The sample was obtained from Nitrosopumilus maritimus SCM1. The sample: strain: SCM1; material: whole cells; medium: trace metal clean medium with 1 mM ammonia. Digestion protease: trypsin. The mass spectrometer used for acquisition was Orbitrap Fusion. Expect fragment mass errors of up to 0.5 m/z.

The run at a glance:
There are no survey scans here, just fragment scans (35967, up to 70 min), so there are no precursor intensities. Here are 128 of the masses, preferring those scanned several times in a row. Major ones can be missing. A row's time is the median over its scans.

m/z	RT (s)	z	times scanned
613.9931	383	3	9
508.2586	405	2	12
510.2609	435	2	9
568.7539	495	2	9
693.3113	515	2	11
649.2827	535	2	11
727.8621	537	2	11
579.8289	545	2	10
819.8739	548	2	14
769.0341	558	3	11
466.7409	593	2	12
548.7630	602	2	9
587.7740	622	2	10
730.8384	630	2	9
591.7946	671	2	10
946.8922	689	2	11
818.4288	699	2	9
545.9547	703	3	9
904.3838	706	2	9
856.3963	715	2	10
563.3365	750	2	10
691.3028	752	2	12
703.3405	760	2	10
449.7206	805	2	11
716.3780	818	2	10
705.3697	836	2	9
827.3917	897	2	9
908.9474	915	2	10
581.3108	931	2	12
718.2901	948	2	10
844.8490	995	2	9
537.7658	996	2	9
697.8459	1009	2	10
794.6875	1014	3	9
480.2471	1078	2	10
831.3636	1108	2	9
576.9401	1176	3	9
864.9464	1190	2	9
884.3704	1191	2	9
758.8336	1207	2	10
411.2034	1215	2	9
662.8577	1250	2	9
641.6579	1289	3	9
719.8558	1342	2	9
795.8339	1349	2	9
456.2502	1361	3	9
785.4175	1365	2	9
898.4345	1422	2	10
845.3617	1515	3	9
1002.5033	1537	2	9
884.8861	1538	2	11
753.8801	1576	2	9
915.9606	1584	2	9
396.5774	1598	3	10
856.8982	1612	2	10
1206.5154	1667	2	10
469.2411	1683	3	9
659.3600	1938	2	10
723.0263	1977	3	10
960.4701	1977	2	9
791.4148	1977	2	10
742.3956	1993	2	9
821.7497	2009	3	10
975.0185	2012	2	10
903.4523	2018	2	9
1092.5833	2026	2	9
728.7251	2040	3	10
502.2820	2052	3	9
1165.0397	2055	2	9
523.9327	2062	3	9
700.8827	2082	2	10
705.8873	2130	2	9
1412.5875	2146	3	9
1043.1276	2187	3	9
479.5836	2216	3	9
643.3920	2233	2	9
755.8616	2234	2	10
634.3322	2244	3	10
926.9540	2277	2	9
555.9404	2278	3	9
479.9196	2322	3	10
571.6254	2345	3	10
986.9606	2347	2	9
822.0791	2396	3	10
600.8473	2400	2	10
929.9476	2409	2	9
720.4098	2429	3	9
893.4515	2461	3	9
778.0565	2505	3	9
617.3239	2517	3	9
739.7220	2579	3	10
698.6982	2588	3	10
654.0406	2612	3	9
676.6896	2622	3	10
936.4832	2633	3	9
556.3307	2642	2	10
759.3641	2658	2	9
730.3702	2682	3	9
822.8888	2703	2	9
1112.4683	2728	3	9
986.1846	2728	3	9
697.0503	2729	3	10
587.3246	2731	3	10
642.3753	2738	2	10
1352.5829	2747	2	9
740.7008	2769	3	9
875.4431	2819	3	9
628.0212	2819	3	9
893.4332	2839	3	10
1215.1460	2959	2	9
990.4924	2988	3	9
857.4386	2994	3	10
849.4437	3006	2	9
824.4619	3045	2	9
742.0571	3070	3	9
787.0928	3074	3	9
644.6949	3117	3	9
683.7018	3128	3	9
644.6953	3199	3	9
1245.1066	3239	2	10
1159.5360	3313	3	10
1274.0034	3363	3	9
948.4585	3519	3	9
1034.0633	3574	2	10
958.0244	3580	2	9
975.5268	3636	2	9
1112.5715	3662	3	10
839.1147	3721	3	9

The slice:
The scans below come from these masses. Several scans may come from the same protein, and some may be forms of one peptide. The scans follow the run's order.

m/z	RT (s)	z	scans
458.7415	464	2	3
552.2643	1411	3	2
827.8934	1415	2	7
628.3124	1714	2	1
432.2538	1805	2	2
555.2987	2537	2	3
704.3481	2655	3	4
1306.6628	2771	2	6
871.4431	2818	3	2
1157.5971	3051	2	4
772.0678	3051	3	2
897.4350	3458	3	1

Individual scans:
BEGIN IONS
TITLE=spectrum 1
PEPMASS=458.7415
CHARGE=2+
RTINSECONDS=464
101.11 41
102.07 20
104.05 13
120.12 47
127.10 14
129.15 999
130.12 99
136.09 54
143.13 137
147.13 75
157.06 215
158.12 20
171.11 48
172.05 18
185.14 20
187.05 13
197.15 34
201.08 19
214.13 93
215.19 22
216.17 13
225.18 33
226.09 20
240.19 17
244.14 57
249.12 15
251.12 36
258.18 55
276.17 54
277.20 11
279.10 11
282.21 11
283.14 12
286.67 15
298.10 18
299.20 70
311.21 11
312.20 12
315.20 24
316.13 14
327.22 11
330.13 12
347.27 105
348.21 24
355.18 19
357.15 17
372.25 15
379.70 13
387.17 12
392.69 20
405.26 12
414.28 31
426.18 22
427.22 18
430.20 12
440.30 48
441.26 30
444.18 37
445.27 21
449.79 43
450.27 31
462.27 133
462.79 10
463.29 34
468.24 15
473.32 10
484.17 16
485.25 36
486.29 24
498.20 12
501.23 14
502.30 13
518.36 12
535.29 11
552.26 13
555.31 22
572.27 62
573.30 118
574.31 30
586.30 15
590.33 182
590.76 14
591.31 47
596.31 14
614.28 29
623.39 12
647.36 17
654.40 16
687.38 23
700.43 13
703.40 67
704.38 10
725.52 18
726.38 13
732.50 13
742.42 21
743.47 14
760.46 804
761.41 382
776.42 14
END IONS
Sequences that fit:
#1 GVGLQDAEK | confident, 99%
Source protein: Small ribosomal subunit protein eS6 (rps6e, A9A110)
Fragment matches: {"129.15": "a2", "760.46": "y7", "761.41": "y7 M+1", "157.06": "b2", "590.33": "y5", "462.27": "y4", "573.30": "y5-NH3", "347.27": "y3", "214.13": "b3", "147.13": "y1", "299.20": "a4", "703.40": "y6", "572.27": "y5-H2O", "258.18": "y2-H2O", "276.17": "y2", "449.79": "precursor-H2O++", "444.18": "y4-H2O", "574.31": "y5-NH3 M+1", "704.38": "y6 M+1"}

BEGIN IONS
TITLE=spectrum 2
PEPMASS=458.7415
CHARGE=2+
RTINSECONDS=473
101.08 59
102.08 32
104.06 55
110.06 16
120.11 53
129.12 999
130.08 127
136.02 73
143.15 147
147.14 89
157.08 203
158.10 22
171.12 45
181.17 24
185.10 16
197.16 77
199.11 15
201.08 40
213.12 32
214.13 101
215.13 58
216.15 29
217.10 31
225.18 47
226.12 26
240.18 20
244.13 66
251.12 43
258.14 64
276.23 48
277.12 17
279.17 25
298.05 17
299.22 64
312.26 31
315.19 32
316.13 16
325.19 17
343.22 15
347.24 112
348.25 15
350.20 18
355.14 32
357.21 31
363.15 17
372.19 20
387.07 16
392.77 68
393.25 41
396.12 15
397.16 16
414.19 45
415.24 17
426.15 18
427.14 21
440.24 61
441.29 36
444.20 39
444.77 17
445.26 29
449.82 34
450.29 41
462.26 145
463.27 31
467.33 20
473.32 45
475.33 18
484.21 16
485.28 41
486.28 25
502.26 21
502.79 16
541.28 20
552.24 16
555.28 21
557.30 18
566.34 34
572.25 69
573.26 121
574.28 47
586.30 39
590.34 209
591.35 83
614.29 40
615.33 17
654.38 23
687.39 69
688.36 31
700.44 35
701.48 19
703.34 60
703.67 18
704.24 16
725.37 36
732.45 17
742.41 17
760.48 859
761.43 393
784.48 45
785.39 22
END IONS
The same precursor as scan 1 and at about the same time. Recurring here: scan 1's b3, y1, y2, y3, y4, y5, y6 and y7.
Sequences that fit:
#1 GVGLQDAEK | confident, 99%
Source protein: Small ribosomal subunit protein eS6 (rps6e, A9A110)
Fragment matches: {"129.12": "a2", "760.48": "y7", "761.43": "y7 M+1", "590.34": "y5", "157.08": "b2", "462.26": "y4", "573.26": "y5-NH3", "347.24": "y3", "214.13": "b3", "147.14": "y1", "591.35": "y5 M+1", "572.25": "y5-H2O", "258.14": "y2-H2O", "703.34": "y6", "276.23": "y2", "574.28": "y5-NH3 M+1", "444.20": "y4-H2O", "463.27": "y4 M+1"}

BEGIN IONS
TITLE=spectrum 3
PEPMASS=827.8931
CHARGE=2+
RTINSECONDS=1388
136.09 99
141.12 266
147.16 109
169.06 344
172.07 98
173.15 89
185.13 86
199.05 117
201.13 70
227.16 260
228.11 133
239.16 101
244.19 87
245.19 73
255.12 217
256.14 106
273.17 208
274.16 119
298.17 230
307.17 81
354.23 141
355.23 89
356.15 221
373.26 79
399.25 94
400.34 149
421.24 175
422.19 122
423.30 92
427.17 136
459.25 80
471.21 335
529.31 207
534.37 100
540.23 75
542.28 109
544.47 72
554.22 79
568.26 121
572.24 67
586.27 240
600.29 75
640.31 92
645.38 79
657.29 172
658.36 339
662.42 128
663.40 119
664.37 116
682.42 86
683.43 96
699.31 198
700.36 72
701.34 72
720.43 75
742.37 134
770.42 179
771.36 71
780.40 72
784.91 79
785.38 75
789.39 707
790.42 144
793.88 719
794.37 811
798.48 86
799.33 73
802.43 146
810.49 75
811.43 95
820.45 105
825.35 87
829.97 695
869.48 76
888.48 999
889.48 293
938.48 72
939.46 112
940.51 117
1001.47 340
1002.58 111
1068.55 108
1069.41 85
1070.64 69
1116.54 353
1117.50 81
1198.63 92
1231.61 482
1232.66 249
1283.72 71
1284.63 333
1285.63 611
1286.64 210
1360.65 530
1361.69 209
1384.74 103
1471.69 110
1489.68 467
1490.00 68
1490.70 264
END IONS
Sequences that fit:
#1 GNTVSEEIYQINC[+57.0215]K | confident, 99%
Source protein: Small ribosomal subunit protein eS6 (rps6e, A9A110)
Fragment matches: {"255.12": "b3-H2O", "273.17": "b3", "699.31": "b7-H2O", "421.24": "y3", "354.23": "b4-H2O", "742.37": "y12++", "662.42": "y5", "147.16": "y1", "534.37": "y4", "136.09": "immonium Y", "172.07": "b2", "825.35": "y6", "307.17": "y2", "459.25": "b5", "645.38": "y5-NH3", "938.48": "y7", "1283.72": "y10"}

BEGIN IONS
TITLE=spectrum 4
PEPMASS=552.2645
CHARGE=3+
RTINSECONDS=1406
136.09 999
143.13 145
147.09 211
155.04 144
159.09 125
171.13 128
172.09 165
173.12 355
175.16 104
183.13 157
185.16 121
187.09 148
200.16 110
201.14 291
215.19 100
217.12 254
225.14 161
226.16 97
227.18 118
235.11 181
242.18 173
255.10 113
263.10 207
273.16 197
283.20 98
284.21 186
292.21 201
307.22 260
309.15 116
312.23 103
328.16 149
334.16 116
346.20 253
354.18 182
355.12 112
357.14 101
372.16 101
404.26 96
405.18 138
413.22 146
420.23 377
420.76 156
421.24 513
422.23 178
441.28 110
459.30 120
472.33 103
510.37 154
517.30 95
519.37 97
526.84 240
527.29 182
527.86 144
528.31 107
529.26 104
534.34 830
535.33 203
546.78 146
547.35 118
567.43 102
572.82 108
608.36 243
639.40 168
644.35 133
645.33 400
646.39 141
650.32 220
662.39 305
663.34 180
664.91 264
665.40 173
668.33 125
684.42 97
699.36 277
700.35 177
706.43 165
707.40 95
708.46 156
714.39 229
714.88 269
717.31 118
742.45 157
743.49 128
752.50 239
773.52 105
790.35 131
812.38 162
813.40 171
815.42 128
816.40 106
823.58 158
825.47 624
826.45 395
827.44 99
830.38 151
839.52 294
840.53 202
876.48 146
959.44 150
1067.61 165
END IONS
The same neutral mass as scan 3, in a different charge state and at about the same time. Recurring here: scan 3's b5, y1, y2, y3, y4, y5, y6 and y12++.
Sequences that fit:
#1 GNTVSEEIYQINC[+57.0215]K | confident, 99%
Source protein: Small ribosomal subunit protein eS6 (rps6e, A9A110)
Fragment matches: {"136.09": "immonium Y", "534.34": "y4", "825.47": "y6", "421.24": "y3", "645.33": "y5-NH3", "826.45": "y6 M+1", "662.39": "y5", "307.22": "y2", "147.09": "y1", "535.33": "y4 M+1", "273.16": "b3", "422.23": "y3 M+1", "1067.61": "y8", "172.09": "b2", "742.45": "y12++", "830.38": "b8", "646.39": "y5-NH3 M+1", "644.35": "y5-H2O", "459.30": "b5", "717.31": "b7", "441.28": "b5-H2O", "372.16": "b4", "404.26": "y3-NH3", "517.30": "y4-NH3"}

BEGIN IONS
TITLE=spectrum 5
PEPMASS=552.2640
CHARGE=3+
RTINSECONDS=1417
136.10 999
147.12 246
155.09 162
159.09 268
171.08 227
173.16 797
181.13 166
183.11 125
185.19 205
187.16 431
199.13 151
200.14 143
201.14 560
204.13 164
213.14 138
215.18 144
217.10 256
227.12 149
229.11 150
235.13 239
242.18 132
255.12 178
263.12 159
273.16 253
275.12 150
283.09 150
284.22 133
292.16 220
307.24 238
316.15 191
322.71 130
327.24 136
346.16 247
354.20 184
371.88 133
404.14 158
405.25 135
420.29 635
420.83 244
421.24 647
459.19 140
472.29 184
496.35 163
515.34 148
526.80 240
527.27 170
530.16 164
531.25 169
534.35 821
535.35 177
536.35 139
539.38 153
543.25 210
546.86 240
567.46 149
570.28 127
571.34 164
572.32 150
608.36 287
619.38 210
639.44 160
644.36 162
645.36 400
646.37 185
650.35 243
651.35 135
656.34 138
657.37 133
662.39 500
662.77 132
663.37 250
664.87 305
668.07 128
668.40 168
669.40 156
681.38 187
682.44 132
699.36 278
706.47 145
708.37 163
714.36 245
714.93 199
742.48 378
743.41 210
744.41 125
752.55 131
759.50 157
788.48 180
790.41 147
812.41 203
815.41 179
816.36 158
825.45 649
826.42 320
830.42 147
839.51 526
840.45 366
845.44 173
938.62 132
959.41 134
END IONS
Same neutral mass as scan 3, at another charge and at about the same time. Recurring here: that scan's y1, y2, y3, y4, y5, y6, y7 and y12++.
Sequences that fit:
#1 GNTVSEEIYQINC[+57.0215]K | confident, 99%
Source protein: Small ribosomal subunit protein eS6 (rps6e, A9A110)
Fragment matches: {"136.10": "immonium Y", "534.35": "y4", "825.45": "y6", "421.24": "y3", "662.39": "y5", "645.36": "y5-NH3", "742.48": "y12++", "826.42": "y6 M+1", "273.16": "b3", "147.12": "y1", "307.24": "y2", "646.37": "y5-NH3 M+1", "354.20": "b4-H2O", "255.12": "b3-H2O", "535.35": "y4 M+1", "644.36": "y5-H2O", "155.09": "b2-NH3", "830.42": "b8", "459.19": "b5", "938.62": "y7", "570.28": "b6-H2O"}

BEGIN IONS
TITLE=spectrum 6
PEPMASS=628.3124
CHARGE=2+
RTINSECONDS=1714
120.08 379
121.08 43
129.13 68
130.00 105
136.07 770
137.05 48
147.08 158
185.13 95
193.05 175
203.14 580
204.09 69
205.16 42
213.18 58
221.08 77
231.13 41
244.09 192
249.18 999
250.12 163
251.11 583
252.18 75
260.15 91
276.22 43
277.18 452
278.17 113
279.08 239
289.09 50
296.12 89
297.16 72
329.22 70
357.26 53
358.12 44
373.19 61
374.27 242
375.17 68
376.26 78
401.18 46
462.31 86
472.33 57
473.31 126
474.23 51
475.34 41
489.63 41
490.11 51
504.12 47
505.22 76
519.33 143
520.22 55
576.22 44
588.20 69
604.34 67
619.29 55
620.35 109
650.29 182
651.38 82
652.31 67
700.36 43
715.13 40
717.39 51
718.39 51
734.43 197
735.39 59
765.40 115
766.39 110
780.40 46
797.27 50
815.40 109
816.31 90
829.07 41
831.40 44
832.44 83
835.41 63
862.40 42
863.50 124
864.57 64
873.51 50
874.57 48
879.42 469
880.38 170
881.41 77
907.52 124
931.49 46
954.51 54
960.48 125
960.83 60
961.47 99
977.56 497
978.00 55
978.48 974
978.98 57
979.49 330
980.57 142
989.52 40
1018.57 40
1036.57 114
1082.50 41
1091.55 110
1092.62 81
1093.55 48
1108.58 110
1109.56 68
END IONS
Sequences that fit:
#1 FMNENFVNIK | confident, 99%
Source protein: Spermatogenesis-associated protein 20-like TRX domain-containing protein (Nmar_1191, A9A5T2)
Fragment matches: {"978.48": "b8-H2O", "251.11": "a2", "977.56": "y8", "374.27": "y3", "279.08": "b2", "734.43": "y6", "147.08": "y1", "473.31": "y4", "960.48": "y8-NH3", "863.50": "y7", "765.40": "b6-H2O", "1091.55": "b9-H2O or y9-NH3", "1108.58": "y9", "620.35": "y5", "130.00": "y1-NH3", "260.15": "y2", "376.26": "b3-NH3", "505.22": "b4-NH3", "129.13": "y1-H2O", "1109.56": "b9", "864.57": "y7 M+1", "735.39": "y6 M+1", "357.26": "y3-NH3", "474.23": "y4 M+1", "717.39": "y6-NH3", "504.12": "b4-H2O"}

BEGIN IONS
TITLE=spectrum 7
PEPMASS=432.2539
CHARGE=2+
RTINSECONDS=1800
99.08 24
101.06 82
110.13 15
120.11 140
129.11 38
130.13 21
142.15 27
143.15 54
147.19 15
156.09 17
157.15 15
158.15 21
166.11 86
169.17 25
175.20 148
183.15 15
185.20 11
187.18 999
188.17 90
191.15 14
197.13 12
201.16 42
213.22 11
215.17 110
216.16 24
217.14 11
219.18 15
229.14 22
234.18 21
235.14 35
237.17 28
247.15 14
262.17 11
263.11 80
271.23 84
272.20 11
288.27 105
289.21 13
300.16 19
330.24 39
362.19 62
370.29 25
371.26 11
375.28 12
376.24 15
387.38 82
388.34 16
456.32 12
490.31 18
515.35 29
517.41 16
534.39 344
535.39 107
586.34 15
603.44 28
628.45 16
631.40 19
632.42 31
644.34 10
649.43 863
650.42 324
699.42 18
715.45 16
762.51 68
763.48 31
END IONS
Sequences that fit:
#1 TLDFVLR | confident, 99%
Source protein: Spermatogenesis-associated protein 20-like TRX domain-containing protein (Nmar_1191, A9A5T2)
Fragment matches: {"187.18": "a2", "649.43": "y5", "534.39": "y4", "650.42": "y5 M+1", "175.20": "y1", "120.11": "immonium F", "215.17": "b2", "535.39": "y4 M+1", "288.27": "y2", "271.23": "y2-NH3", "387.38": "y3", "762.51": "y6", "330.24": "b3", "632.42": "y5-NH3", "763.48": "y6 M+1", "370.29": "y3-NH3", "158.15": "y1-NH3", "388.34": "y3 M+1"}

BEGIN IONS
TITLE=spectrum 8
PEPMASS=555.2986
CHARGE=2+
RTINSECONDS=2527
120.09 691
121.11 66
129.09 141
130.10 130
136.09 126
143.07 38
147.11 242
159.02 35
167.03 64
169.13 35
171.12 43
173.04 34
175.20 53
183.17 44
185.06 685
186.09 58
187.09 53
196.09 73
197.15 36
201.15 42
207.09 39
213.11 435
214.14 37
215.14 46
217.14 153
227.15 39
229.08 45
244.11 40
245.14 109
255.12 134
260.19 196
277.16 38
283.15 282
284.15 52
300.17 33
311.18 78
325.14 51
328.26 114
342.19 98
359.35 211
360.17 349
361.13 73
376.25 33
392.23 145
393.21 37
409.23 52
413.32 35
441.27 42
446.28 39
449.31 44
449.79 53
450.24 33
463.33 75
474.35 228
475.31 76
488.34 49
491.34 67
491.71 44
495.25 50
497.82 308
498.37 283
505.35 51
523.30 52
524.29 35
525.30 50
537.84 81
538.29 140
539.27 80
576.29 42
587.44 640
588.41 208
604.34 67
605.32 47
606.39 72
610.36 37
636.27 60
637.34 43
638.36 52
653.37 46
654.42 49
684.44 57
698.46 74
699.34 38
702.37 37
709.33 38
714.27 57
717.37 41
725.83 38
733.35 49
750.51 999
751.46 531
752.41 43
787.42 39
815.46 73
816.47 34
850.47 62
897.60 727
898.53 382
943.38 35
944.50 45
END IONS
Sequences that fit:
#1 DPFYLDVLK | confident, 99%
Source protein: Spermatogenesis-associated protein 20-like TRX domain-containing protein (Nmar_1191, A9A5T2)
Fragment matches: {"750.51": "y6", "897.60": "y7", "120.09": "immonium F", "185.06": "a2", "587.44": "y5", "213.11": "b2", "898.53": "y7 M+1", "360.17": "b3", "497.82": "y8++", "147.11": "y1", "474.35": "y4", "359.35": "y3", "588.41": "y5 M+1", "260.19": "y2", "129.09": "y1-H2O", "136.09": "immonium Y", "342.19": "b3-H2O", "475.31": "y4 M+1", "361.13": "b3 M+1", "850.47": "b7", "636.27": "b5", "523.30": "b4", "505.35": "b4-H2O", "733.35": "b6-H2O"}

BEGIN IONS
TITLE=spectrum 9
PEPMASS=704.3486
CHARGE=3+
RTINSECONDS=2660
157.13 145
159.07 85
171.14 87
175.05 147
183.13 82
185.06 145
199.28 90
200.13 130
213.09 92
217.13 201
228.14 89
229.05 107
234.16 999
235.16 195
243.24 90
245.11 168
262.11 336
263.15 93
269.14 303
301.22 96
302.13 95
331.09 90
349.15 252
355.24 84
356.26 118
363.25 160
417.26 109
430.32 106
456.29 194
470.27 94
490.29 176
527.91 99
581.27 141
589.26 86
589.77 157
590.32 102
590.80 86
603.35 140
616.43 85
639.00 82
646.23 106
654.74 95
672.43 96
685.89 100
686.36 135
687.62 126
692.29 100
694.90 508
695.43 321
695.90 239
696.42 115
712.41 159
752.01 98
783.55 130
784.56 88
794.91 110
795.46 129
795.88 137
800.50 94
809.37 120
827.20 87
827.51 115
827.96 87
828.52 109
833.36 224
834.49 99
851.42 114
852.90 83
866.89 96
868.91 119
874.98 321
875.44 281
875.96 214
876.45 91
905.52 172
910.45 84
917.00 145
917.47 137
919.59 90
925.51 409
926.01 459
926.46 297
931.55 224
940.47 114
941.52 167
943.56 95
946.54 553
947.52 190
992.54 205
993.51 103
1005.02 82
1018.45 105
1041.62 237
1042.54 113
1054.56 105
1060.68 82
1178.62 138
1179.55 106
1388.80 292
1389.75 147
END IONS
Sequences that fit:
#1 NFTC[+57.0215]SLPLHTIDEINSHL | confident, 99%
Source protein: Spermatogenesis-associated protein 20-like TRX domain-containing protein (Nmar_1191, A9A5T2)
Fragment matches: {"234.16": "a2", "694.90": "y12++", "925.51": "y16++", "262.11": "b2", "874.98": "y15++", "269.14": "y2", "1388.80": "y12", "1041.62": "y9", "245.11": "b2-NH3", "363.25": "b3", "712.41": "y6", "589.77": "y10++", "1389.75": "y12 M+1", "1178.62": "y10", "809.37": "y7-H2O", "356.26": "y3", "827.51": "y7", "940.47": "y8", "1042.54": "y9 M+1", "794.91": "y14++", "1179.55": "y10 M+1", "470.27": "y4"}

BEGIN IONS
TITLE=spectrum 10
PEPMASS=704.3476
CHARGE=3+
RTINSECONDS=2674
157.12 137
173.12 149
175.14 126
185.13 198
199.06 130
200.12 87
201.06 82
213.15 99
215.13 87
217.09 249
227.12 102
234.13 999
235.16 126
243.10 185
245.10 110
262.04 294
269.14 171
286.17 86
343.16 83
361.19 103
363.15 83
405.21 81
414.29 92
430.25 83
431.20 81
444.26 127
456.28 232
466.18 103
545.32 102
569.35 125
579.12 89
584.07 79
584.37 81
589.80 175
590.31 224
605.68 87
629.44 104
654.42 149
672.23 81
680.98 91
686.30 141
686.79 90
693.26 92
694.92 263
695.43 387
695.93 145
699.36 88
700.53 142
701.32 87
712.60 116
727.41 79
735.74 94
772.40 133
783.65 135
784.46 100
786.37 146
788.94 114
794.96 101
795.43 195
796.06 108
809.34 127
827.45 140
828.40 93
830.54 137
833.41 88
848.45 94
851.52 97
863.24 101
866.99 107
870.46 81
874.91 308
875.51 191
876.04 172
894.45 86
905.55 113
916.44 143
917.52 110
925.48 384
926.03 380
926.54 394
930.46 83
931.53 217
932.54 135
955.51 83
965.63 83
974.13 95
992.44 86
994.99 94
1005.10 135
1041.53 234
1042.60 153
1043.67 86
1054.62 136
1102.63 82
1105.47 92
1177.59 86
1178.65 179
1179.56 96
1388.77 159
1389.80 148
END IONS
Same precursor as scan 9 and at about the same time. The peaks in common include scan 9's y9, y10, y10++, y12, y12++, y14++, y15++ and y16++.
Sequences that fit:
#1 NFTC[+57.0215]SLPLHTIDEINSHL | confident, 99%
Source protein: Spermatogenesis-associated protein 20-like TRX domain-containing protein (Nmar_1191, A9A5T2)
Fragment matches: {"234.13": "a2", "925.48": "y16++", "874.91": "y15++", "262.04": "b2", "694.92": "y12++", "1041.53": "y9", "1178.65": "y10", "589.80": "y10++", "269.14": "y2", "1388.77": "y12", "1042.60": "y9 M+1", "1389.80": "y12 M+1", "916.44": "b8-NH3 or y16-H2O++", "700.53": "b12++", "827.45": "y7", "809.34": "y7-H2O", "245.10": "b2-NH3", "794.96": "y14++", "1179.56": "y10 M+1", "828.40": "y7 M+1", "363.15": "b3", "584.07": "y15+++"}

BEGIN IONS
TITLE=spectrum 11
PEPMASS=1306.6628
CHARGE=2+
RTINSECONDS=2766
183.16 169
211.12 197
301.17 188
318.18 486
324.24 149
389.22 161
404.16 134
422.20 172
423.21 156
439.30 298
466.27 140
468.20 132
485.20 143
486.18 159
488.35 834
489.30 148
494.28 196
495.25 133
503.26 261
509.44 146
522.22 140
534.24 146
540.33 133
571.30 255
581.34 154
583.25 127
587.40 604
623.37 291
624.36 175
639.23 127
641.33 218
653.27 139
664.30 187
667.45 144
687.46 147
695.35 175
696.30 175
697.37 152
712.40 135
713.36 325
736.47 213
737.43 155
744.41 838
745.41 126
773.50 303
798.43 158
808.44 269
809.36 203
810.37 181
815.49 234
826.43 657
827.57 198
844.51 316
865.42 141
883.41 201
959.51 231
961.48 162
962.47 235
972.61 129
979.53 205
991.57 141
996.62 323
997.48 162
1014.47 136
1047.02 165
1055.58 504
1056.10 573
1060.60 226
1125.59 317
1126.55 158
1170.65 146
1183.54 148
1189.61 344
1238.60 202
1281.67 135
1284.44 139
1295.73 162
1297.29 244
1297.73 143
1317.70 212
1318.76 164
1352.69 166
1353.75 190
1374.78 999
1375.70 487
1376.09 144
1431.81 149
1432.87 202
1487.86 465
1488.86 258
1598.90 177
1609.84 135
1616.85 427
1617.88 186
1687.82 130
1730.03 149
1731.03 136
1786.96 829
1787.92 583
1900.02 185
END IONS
Sequences that fit:
#1 DSDANPLLGLELGQETDASVVGLNGK | confident, 99%
Source protein: Small ribosomal subunit protein eS6 (rps6e, A9A110)
Fragment matches: {"1374.78": "y14", "744.41": "y15++", "488.35": "y5", "1786.96": "y18", "826.43": "b8", "587.40": "y6", "1787.92": "y18 M+1", "1055.58": "y21++", "1375.70": "y14 M+1", "318.18": "y3 or b3", "1487.86": "y15", "1616.85": "y16", "1189.61": "y12", "713.36": "b7", "996.62": "b10", "1125.59": "b11", "844.51": "y9", "773.50": "y8", "808.44": "b8-H2O", "503.26": "b5", "1488.86": "y15 M+1", "959.51": "y10", "1060.60": "y11", "1317.70": "y13", "979.53": "b10-NH3", "1238.60": "b12", "883.41": "b9", "827.57": "b8 M+1", "301.17": "y3-NH3", "1617.88": "y16 M+1", "1900.02": "y19", "695.35": "b7-H2O", "1318.76": "y13 M+1", "1295.73": "b13", "997.48": "b10 M+1", "389.22": "b4", "486.18": "b5-NH3", "798.43": "a8", "1126.55": "b11 M+1", "1730.03": "y17", "489.30": "y5 M+1", "485.20": "b5-H2O", "1297.73": "precursor-H2O++", "865.42": "b9-H2O", "1731.03": "y17 M+1", "583.25": "b6-NH3"}

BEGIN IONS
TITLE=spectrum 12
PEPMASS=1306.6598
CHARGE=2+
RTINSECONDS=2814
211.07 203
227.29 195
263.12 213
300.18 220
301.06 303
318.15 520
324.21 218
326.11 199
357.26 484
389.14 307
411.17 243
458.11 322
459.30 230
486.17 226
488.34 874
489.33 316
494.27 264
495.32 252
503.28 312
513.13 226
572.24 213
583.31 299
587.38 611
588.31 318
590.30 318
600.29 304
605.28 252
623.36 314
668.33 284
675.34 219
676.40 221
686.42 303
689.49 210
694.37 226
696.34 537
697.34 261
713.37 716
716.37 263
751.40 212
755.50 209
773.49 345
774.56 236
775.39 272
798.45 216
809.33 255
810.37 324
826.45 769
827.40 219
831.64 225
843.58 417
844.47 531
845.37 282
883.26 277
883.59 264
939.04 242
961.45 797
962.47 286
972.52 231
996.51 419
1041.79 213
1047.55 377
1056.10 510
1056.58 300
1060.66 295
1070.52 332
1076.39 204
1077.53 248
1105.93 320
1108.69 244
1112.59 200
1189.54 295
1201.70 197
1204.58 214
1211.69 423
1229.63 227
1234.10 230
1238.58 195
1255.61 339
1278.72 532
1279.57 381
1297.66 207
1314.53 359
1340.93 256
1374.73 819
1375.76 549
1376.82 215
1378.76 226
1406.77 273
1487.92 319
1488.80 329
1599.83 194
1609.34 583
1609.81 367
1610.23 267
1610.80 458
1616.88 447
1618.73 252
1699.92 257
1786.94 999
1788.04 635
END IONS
The same precursor as scan 11. Shared peaks include scan 11's y8, y9, y11, y12, y14, y15, y16 and y18.
Sequences that fit:
#1 DSDANPLLGLELGQETDASVVGLNGK | confident, 99%
Source protein: Small ribosomal subunit protein eS6 (rps6e, A9A110)
Fragment matches: {"1786.94": "y18", "488.34": "y5", "1374.73": "y14", "826.45": "b8", "713.37": "b7", "1788.04": "y18 M+1", "587.38": "y6", "1375.76": "y14 M+1", "696.34": "b7-NH3", "844.47": "y9", "318.15": "b3 or y3", "1616.88": "y16", "996.51": "b10", "773.49": "y8", "1488.80": "y15 M+1", "1487.92": "y15", "588.31": "y6 M+1", "489.33": "y5 M+1", "503.28": "b5", "389.14": "b4", "600.29": "b6", "686.42": "y7", "583.31": "b6-NH3", "1189.54": "y12", "1060.66": "y11", "845.37": "y9 M+1", "1406.77": "b14-NH3", "883.59": "b9", "697.34": "b7-NH3 M+1", "809.33": "b8-NH3", "1108.69": "b11-NH3", "486.17": "b5-NH3", "300.18": "y3-H2O or b3-H2O", "827.40": "b8 M+1", "798.45": "a8", "572.24": "a6", "755.50": "y8-H2O", "1297.66": "precursor-H2O++", "1112.59": "y22++", "1238.58": "b12", "1599.83": "y16-NH3"}

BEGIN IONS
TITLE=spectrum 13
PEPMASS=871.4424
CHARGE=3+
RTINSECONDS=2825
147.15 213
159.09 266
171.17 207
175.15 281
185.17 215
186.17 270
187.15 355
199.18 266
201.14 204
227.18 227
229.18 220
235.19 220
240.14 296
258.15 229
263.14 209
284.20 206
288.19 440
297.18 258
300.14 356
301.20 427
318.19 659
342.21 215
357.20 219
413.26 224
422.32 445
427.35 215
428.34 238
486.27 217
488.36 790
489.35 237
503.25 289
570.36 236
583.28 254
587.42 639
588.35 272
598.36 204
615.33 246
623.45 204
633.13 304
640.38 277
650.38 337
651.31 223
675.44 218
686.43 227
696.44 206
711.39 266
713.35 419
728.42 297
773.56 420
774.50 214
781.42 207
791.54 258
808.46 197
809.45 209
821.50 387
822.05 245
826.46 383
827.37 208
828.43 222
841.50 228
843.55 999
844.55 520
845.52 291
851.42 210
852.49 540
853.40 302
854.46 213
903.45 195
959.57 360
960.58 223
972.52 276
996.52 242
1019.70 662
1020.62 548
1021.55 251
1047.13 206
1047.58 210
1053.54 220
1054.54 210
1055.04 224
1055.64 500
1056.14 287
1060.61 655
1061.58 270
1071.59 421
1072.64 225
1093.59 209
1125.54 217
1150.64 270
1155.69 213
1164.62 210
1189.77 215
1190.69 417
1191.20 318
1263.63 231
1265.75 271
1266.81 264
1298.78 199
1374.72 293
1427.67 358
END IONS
Same neutral mass as scan 12, in a different charge state and at about the same time. Shared peaks include that scan's y5, y6, y7, y8, y9, y11, y12 and y14.
Sequences that fit:
#1 DSDANPLLGLELGQETDASVVGLNGK | confident, 99%
Source protein: Small ribosomal subunit protein eS6 (rps6e, A9A110)
Fragment matches: {"488.36": "y5", "318.19": "y3 or b3", "1060.61": "y11", "587.42": "y6", "844.55": "y9", "1055.64": "y21++", "773.56": "y8", "713.35": "b7", "826.46": "b8", "959.57": "y10", "300.14": "b3-H2O or y3-H2O", "187.15": "y2-NH3", "1374.72": "y14", "845.52": "y9 M+1", "503.25": "b5", "175.15": "a2", "588.35": "y6 M+1", "186.17": "y2-H2O", "1061.58": "y11 M+1", "583.28": "b6-NH3", "996.52": "b10", "489.35": "y5 M+1", "570.36": "y6-NH3", "686.43": "y7", "413.26": "y4-H2O", "960.58": "y10 M+1", "1125.54": "b11", "1189.77": "y12", "774.50": "y8 M+1", "147.15": "y1", "827.37": "b8 M+1", "808.46": "b8-H2O"}

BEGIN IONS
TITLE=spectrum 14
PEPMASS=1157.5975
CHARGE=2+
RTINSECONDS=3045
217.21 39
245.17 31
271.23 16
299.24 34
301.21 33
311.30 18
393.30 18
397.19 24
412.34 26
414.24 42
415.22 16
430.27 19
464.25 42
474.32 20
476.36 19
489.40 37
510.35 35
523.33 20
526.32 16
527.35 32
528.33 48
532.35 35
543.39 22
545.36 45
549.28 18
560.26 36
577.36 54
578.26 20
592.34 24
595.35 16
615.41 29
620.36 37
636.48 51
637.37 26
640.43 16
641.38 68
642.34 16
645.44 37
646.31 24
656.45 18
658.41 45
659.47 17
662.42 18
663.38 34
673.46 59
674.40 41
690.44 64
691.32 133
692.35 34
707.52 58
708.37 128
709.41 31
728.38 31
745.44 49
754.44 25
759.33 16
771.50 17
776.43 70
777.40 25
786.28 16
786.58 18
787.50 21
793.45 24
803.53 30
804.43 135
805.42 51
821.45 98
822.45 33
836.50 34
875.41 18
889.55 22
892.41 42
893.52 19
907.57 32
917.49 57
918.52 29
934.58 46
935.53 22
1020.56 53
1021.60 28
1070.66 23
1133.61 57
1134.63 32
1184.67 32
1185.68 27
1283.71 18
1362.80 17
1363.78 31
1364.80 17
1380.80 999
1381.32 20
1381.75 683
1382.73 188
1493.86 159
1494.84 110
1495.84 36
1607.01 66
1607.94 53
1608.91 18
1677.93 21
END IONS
Sequences that fit:
#1 MLYDNALIPVNYAEAFQITK | confident, 99%
Source protein: Spermatogenesis-associated protein 20-like TRX domain-containing protein (Nmar_1191, A9A5T2)
Fragment matches: {"1380.80": "y12", "1493.86": "y13", "804.43": "b7-NH3", "691.32": "b6-NH3", "708.37": "b6", "1494.84": "y13 M+1", "821.45": "b7", "1607.01": "y14", "707.52": "y6", "917.49": "b8-NH3", "805.42": "b7-NH3 M+1", "636.48": "y5", "934.58": "b8", "217.21": "a2", "489.40": "y4", "620.36": "b5-NH3", "836.50": "y7", "692.35": "b6-NH3 M+1", "822.45": "b7 M+1", "1184.67": "y10", "907.57": "y8", "1363.78": "y12-NH3", "245.17": "b2", "709.41": "b6 M+1", "803.53": "b7-H2O", "918.52": "b8-NH3 M+1", "1185.68": "y10 M+1", "637.37": "b5", "793.45": "a7", "1070.66": "y9", "889.55": "y8-H2O", "935.53": "b8 M+1", "1677.93": "y15", "523.33": "b4", "1362.80": "y12-H2O", "1364.80": "y12-NH3 M+1"}

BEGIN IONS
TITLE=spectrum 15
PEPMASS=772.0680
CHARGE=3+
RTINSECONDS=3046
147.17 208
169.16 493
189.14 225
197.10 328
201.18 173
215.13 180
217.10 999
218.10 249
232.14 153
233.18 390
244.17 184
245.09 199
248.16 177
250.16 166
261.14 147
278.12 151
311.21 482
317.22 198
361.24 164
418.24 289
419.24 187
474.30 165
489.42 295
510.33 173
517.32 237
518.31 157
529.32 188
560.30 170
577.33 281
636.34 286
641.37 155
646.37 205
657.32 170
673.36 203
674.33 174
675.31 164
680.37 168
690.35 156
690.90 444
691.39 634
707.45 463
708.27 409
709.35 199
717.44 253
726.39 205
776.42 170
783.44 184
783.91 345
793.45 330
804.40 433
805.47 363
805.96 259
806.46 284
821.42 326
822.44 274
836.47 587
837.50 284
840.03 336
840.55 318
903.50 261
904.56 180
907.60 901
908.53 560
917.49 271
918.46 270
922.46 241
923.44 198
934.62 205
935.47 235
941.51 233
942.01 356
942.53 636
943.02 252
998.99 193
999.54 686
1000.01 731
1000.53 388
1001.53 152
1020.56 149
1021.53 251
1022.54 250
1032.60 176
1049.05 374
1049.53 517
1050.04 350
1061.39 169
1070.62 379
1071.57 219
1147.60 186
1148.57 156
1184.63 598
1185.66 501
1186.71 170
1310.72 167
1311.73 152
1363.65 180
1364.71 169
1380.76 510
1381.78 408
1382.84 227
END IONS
Same neutral mass as scan 14, at another charge and at about the same time. Recurring here: scan 14's y4, y5, y6, y7, y8, y9, y10 and y12.
Sequences that fit:
#1 MLYDNALIPVNYAEAFQITK | confident, 99%
Source protein: Spermatogenesis-associated protein 20-like TRX domain-containing protein (Nmar_1191, A9A5T2)
Fragment matches: {"217.10": "a2", "907.60": "y8", "1184.63": "y10", "836.47": "y7", "908.53": "y8 M+1", "1380.76": "y12", "1185.66": "y10 M+1", "707.45": "y6", "690.90": "y12++", "804.40": "b14++ or y14++", "1381.78": "y12 M+1", "1070.62": "y9", "821.42": "b7", "489.42": "y4", "636.34": "y5", "837.50": "y7 M+1", "917.49": "b8-NH3", "1071.57": "y9 M+1", "147.17": "y1", "934.62": "b8", "245.09": "b2", "248.16": "y2", "680.37": "a6", "361.24": "y3"}

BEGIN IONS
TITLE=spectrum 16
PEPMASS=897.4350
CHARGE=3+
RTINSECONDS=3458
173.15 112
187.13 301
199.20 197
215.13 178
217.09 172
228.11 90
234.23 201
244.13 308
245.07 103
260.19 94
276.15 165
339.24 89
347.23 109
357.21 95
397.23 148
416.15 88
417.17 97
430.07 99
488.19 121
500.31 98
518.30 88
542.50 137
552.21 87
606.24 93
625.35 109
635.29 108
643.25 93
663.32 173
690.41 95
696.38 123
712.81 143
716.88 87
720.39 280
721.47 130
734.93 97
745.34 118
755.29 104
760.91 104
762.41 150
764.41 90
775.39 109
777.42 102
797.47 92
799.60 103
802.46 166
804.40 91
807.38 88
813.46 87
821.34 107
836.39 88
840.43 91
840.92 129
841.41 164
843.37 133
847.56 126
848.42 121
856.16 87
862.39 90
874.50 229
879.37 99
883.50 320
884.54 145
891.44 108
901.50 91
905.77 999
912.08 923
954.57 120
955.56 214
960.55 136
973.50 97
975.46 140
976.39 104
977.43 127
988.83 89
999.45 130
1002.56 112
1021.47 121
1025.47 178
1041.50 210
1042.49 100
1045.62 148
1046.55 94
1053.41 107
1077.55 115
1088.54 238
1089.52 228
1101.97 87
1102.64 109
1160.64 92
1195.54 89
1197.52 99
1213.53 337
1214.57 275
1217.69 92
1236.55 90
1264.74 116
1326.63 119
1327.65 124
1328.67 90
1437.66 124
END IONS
Sequences that fit:
#1 TILDEAAM[+15.9949]NLFQLGDSAYGGFGSAPK selected as M+1 | confident, 99%
Source protein: Spermatogenesis-associated protein 20-like TRX domain-containing protein (Nmar_1191, A9A5T2)
Fragment matches: {"1213.53": "y13", "883.50": "y9", "244.13": "y2", "187.13": "a2", "720.39": "y8", "1214.57": "y13 M+1", "1088.54": "b10", "1041.50": "y11", "215.13": "b2", "663.32": "y7", "884.54": "y9 M+1", "975.46": "b9", "843.37": "b8-H2O", "721.47": "y8 M+1", "1327.65": "y14 M+1", "696.38": "b7-H2O", "954.57": "y10", "1326.63": "y14", "625.35": "b6-H2O", "891.44": "precursor-H2O+++", "976.39": "b9 M+1", "606.24": "y6", "643.25": "b6"}

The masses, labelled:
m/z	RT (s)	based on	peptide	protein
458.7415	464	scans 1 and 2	GVGLQDAEK	rps6e
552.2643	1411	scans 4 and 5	GNTVSEEIYQINC[+57.0215]K	rps6e
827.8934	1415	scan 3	GNTVSEEIYQINC[+57.0215]K	rps6e
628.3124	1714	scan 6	FMNENFVNIK	Spermatogenesis-associated protein 20-like TRX domain-containing protein (A9A5T2)
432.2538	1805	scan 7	TLDFVLR	Spermatogenesis-associated protein 20-like TRX domain-containing protein (A9A5T2)
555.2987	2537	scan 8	DPFYLDVLK	Spermatogenesis-associated protein 20-like TRX domain-containing protein (A9A5T2)
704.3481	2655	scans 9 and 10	NFTC[+57.0215]SLPLHTIDEINSHL	Spermatogenesis-associated protein 20-like TRX domain-containing protein (A9A5T2)
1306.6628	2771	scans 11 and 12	DSDANPLLGLELGQETDASVVGLNGK	rps6e
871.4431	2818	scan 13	DSDANPLLGLELGQETDASVVGLNGK	rps6e
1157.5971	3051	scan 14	MLYDNALIPVNYAEAFQITK	Spermatogenesis-associated protein 20-like TRX domain-containing protein (A9A5T2)
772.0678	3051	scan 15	MLYDNALIPVNYAEAFQITK	Spermatogenesis-associated protein 20-like TRX domain-containing protein (A9A5T2)
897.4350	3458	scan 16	TILDEAAM[+15.9949]NLFQLGDSAYGGFGSAPK selected as M+1	Spermatogenesis-associated protein 20-like TRX domain-containing protein (A9A5T2)

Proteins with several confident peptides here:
- Scans 1, 2, 3, 4, 5, 11, 12 and 13: 3 peptides of Small ribosomal subunit protein eS6 (rps6e, A9A110). These scans cover residues 22-47, 78-86 and 96-109 of its 137 residues.
- Scans 6, 7, 8, 9, 10, 14, 15 and 16: 6 peptides of Spermatogenesis-associated protein 20-like TRX domain-containing protein (Nmar_1191, A9A5T2). These scans cover residues 70-79, 179-204, 267-295, 297-303 and 658-675 of its 675 residues.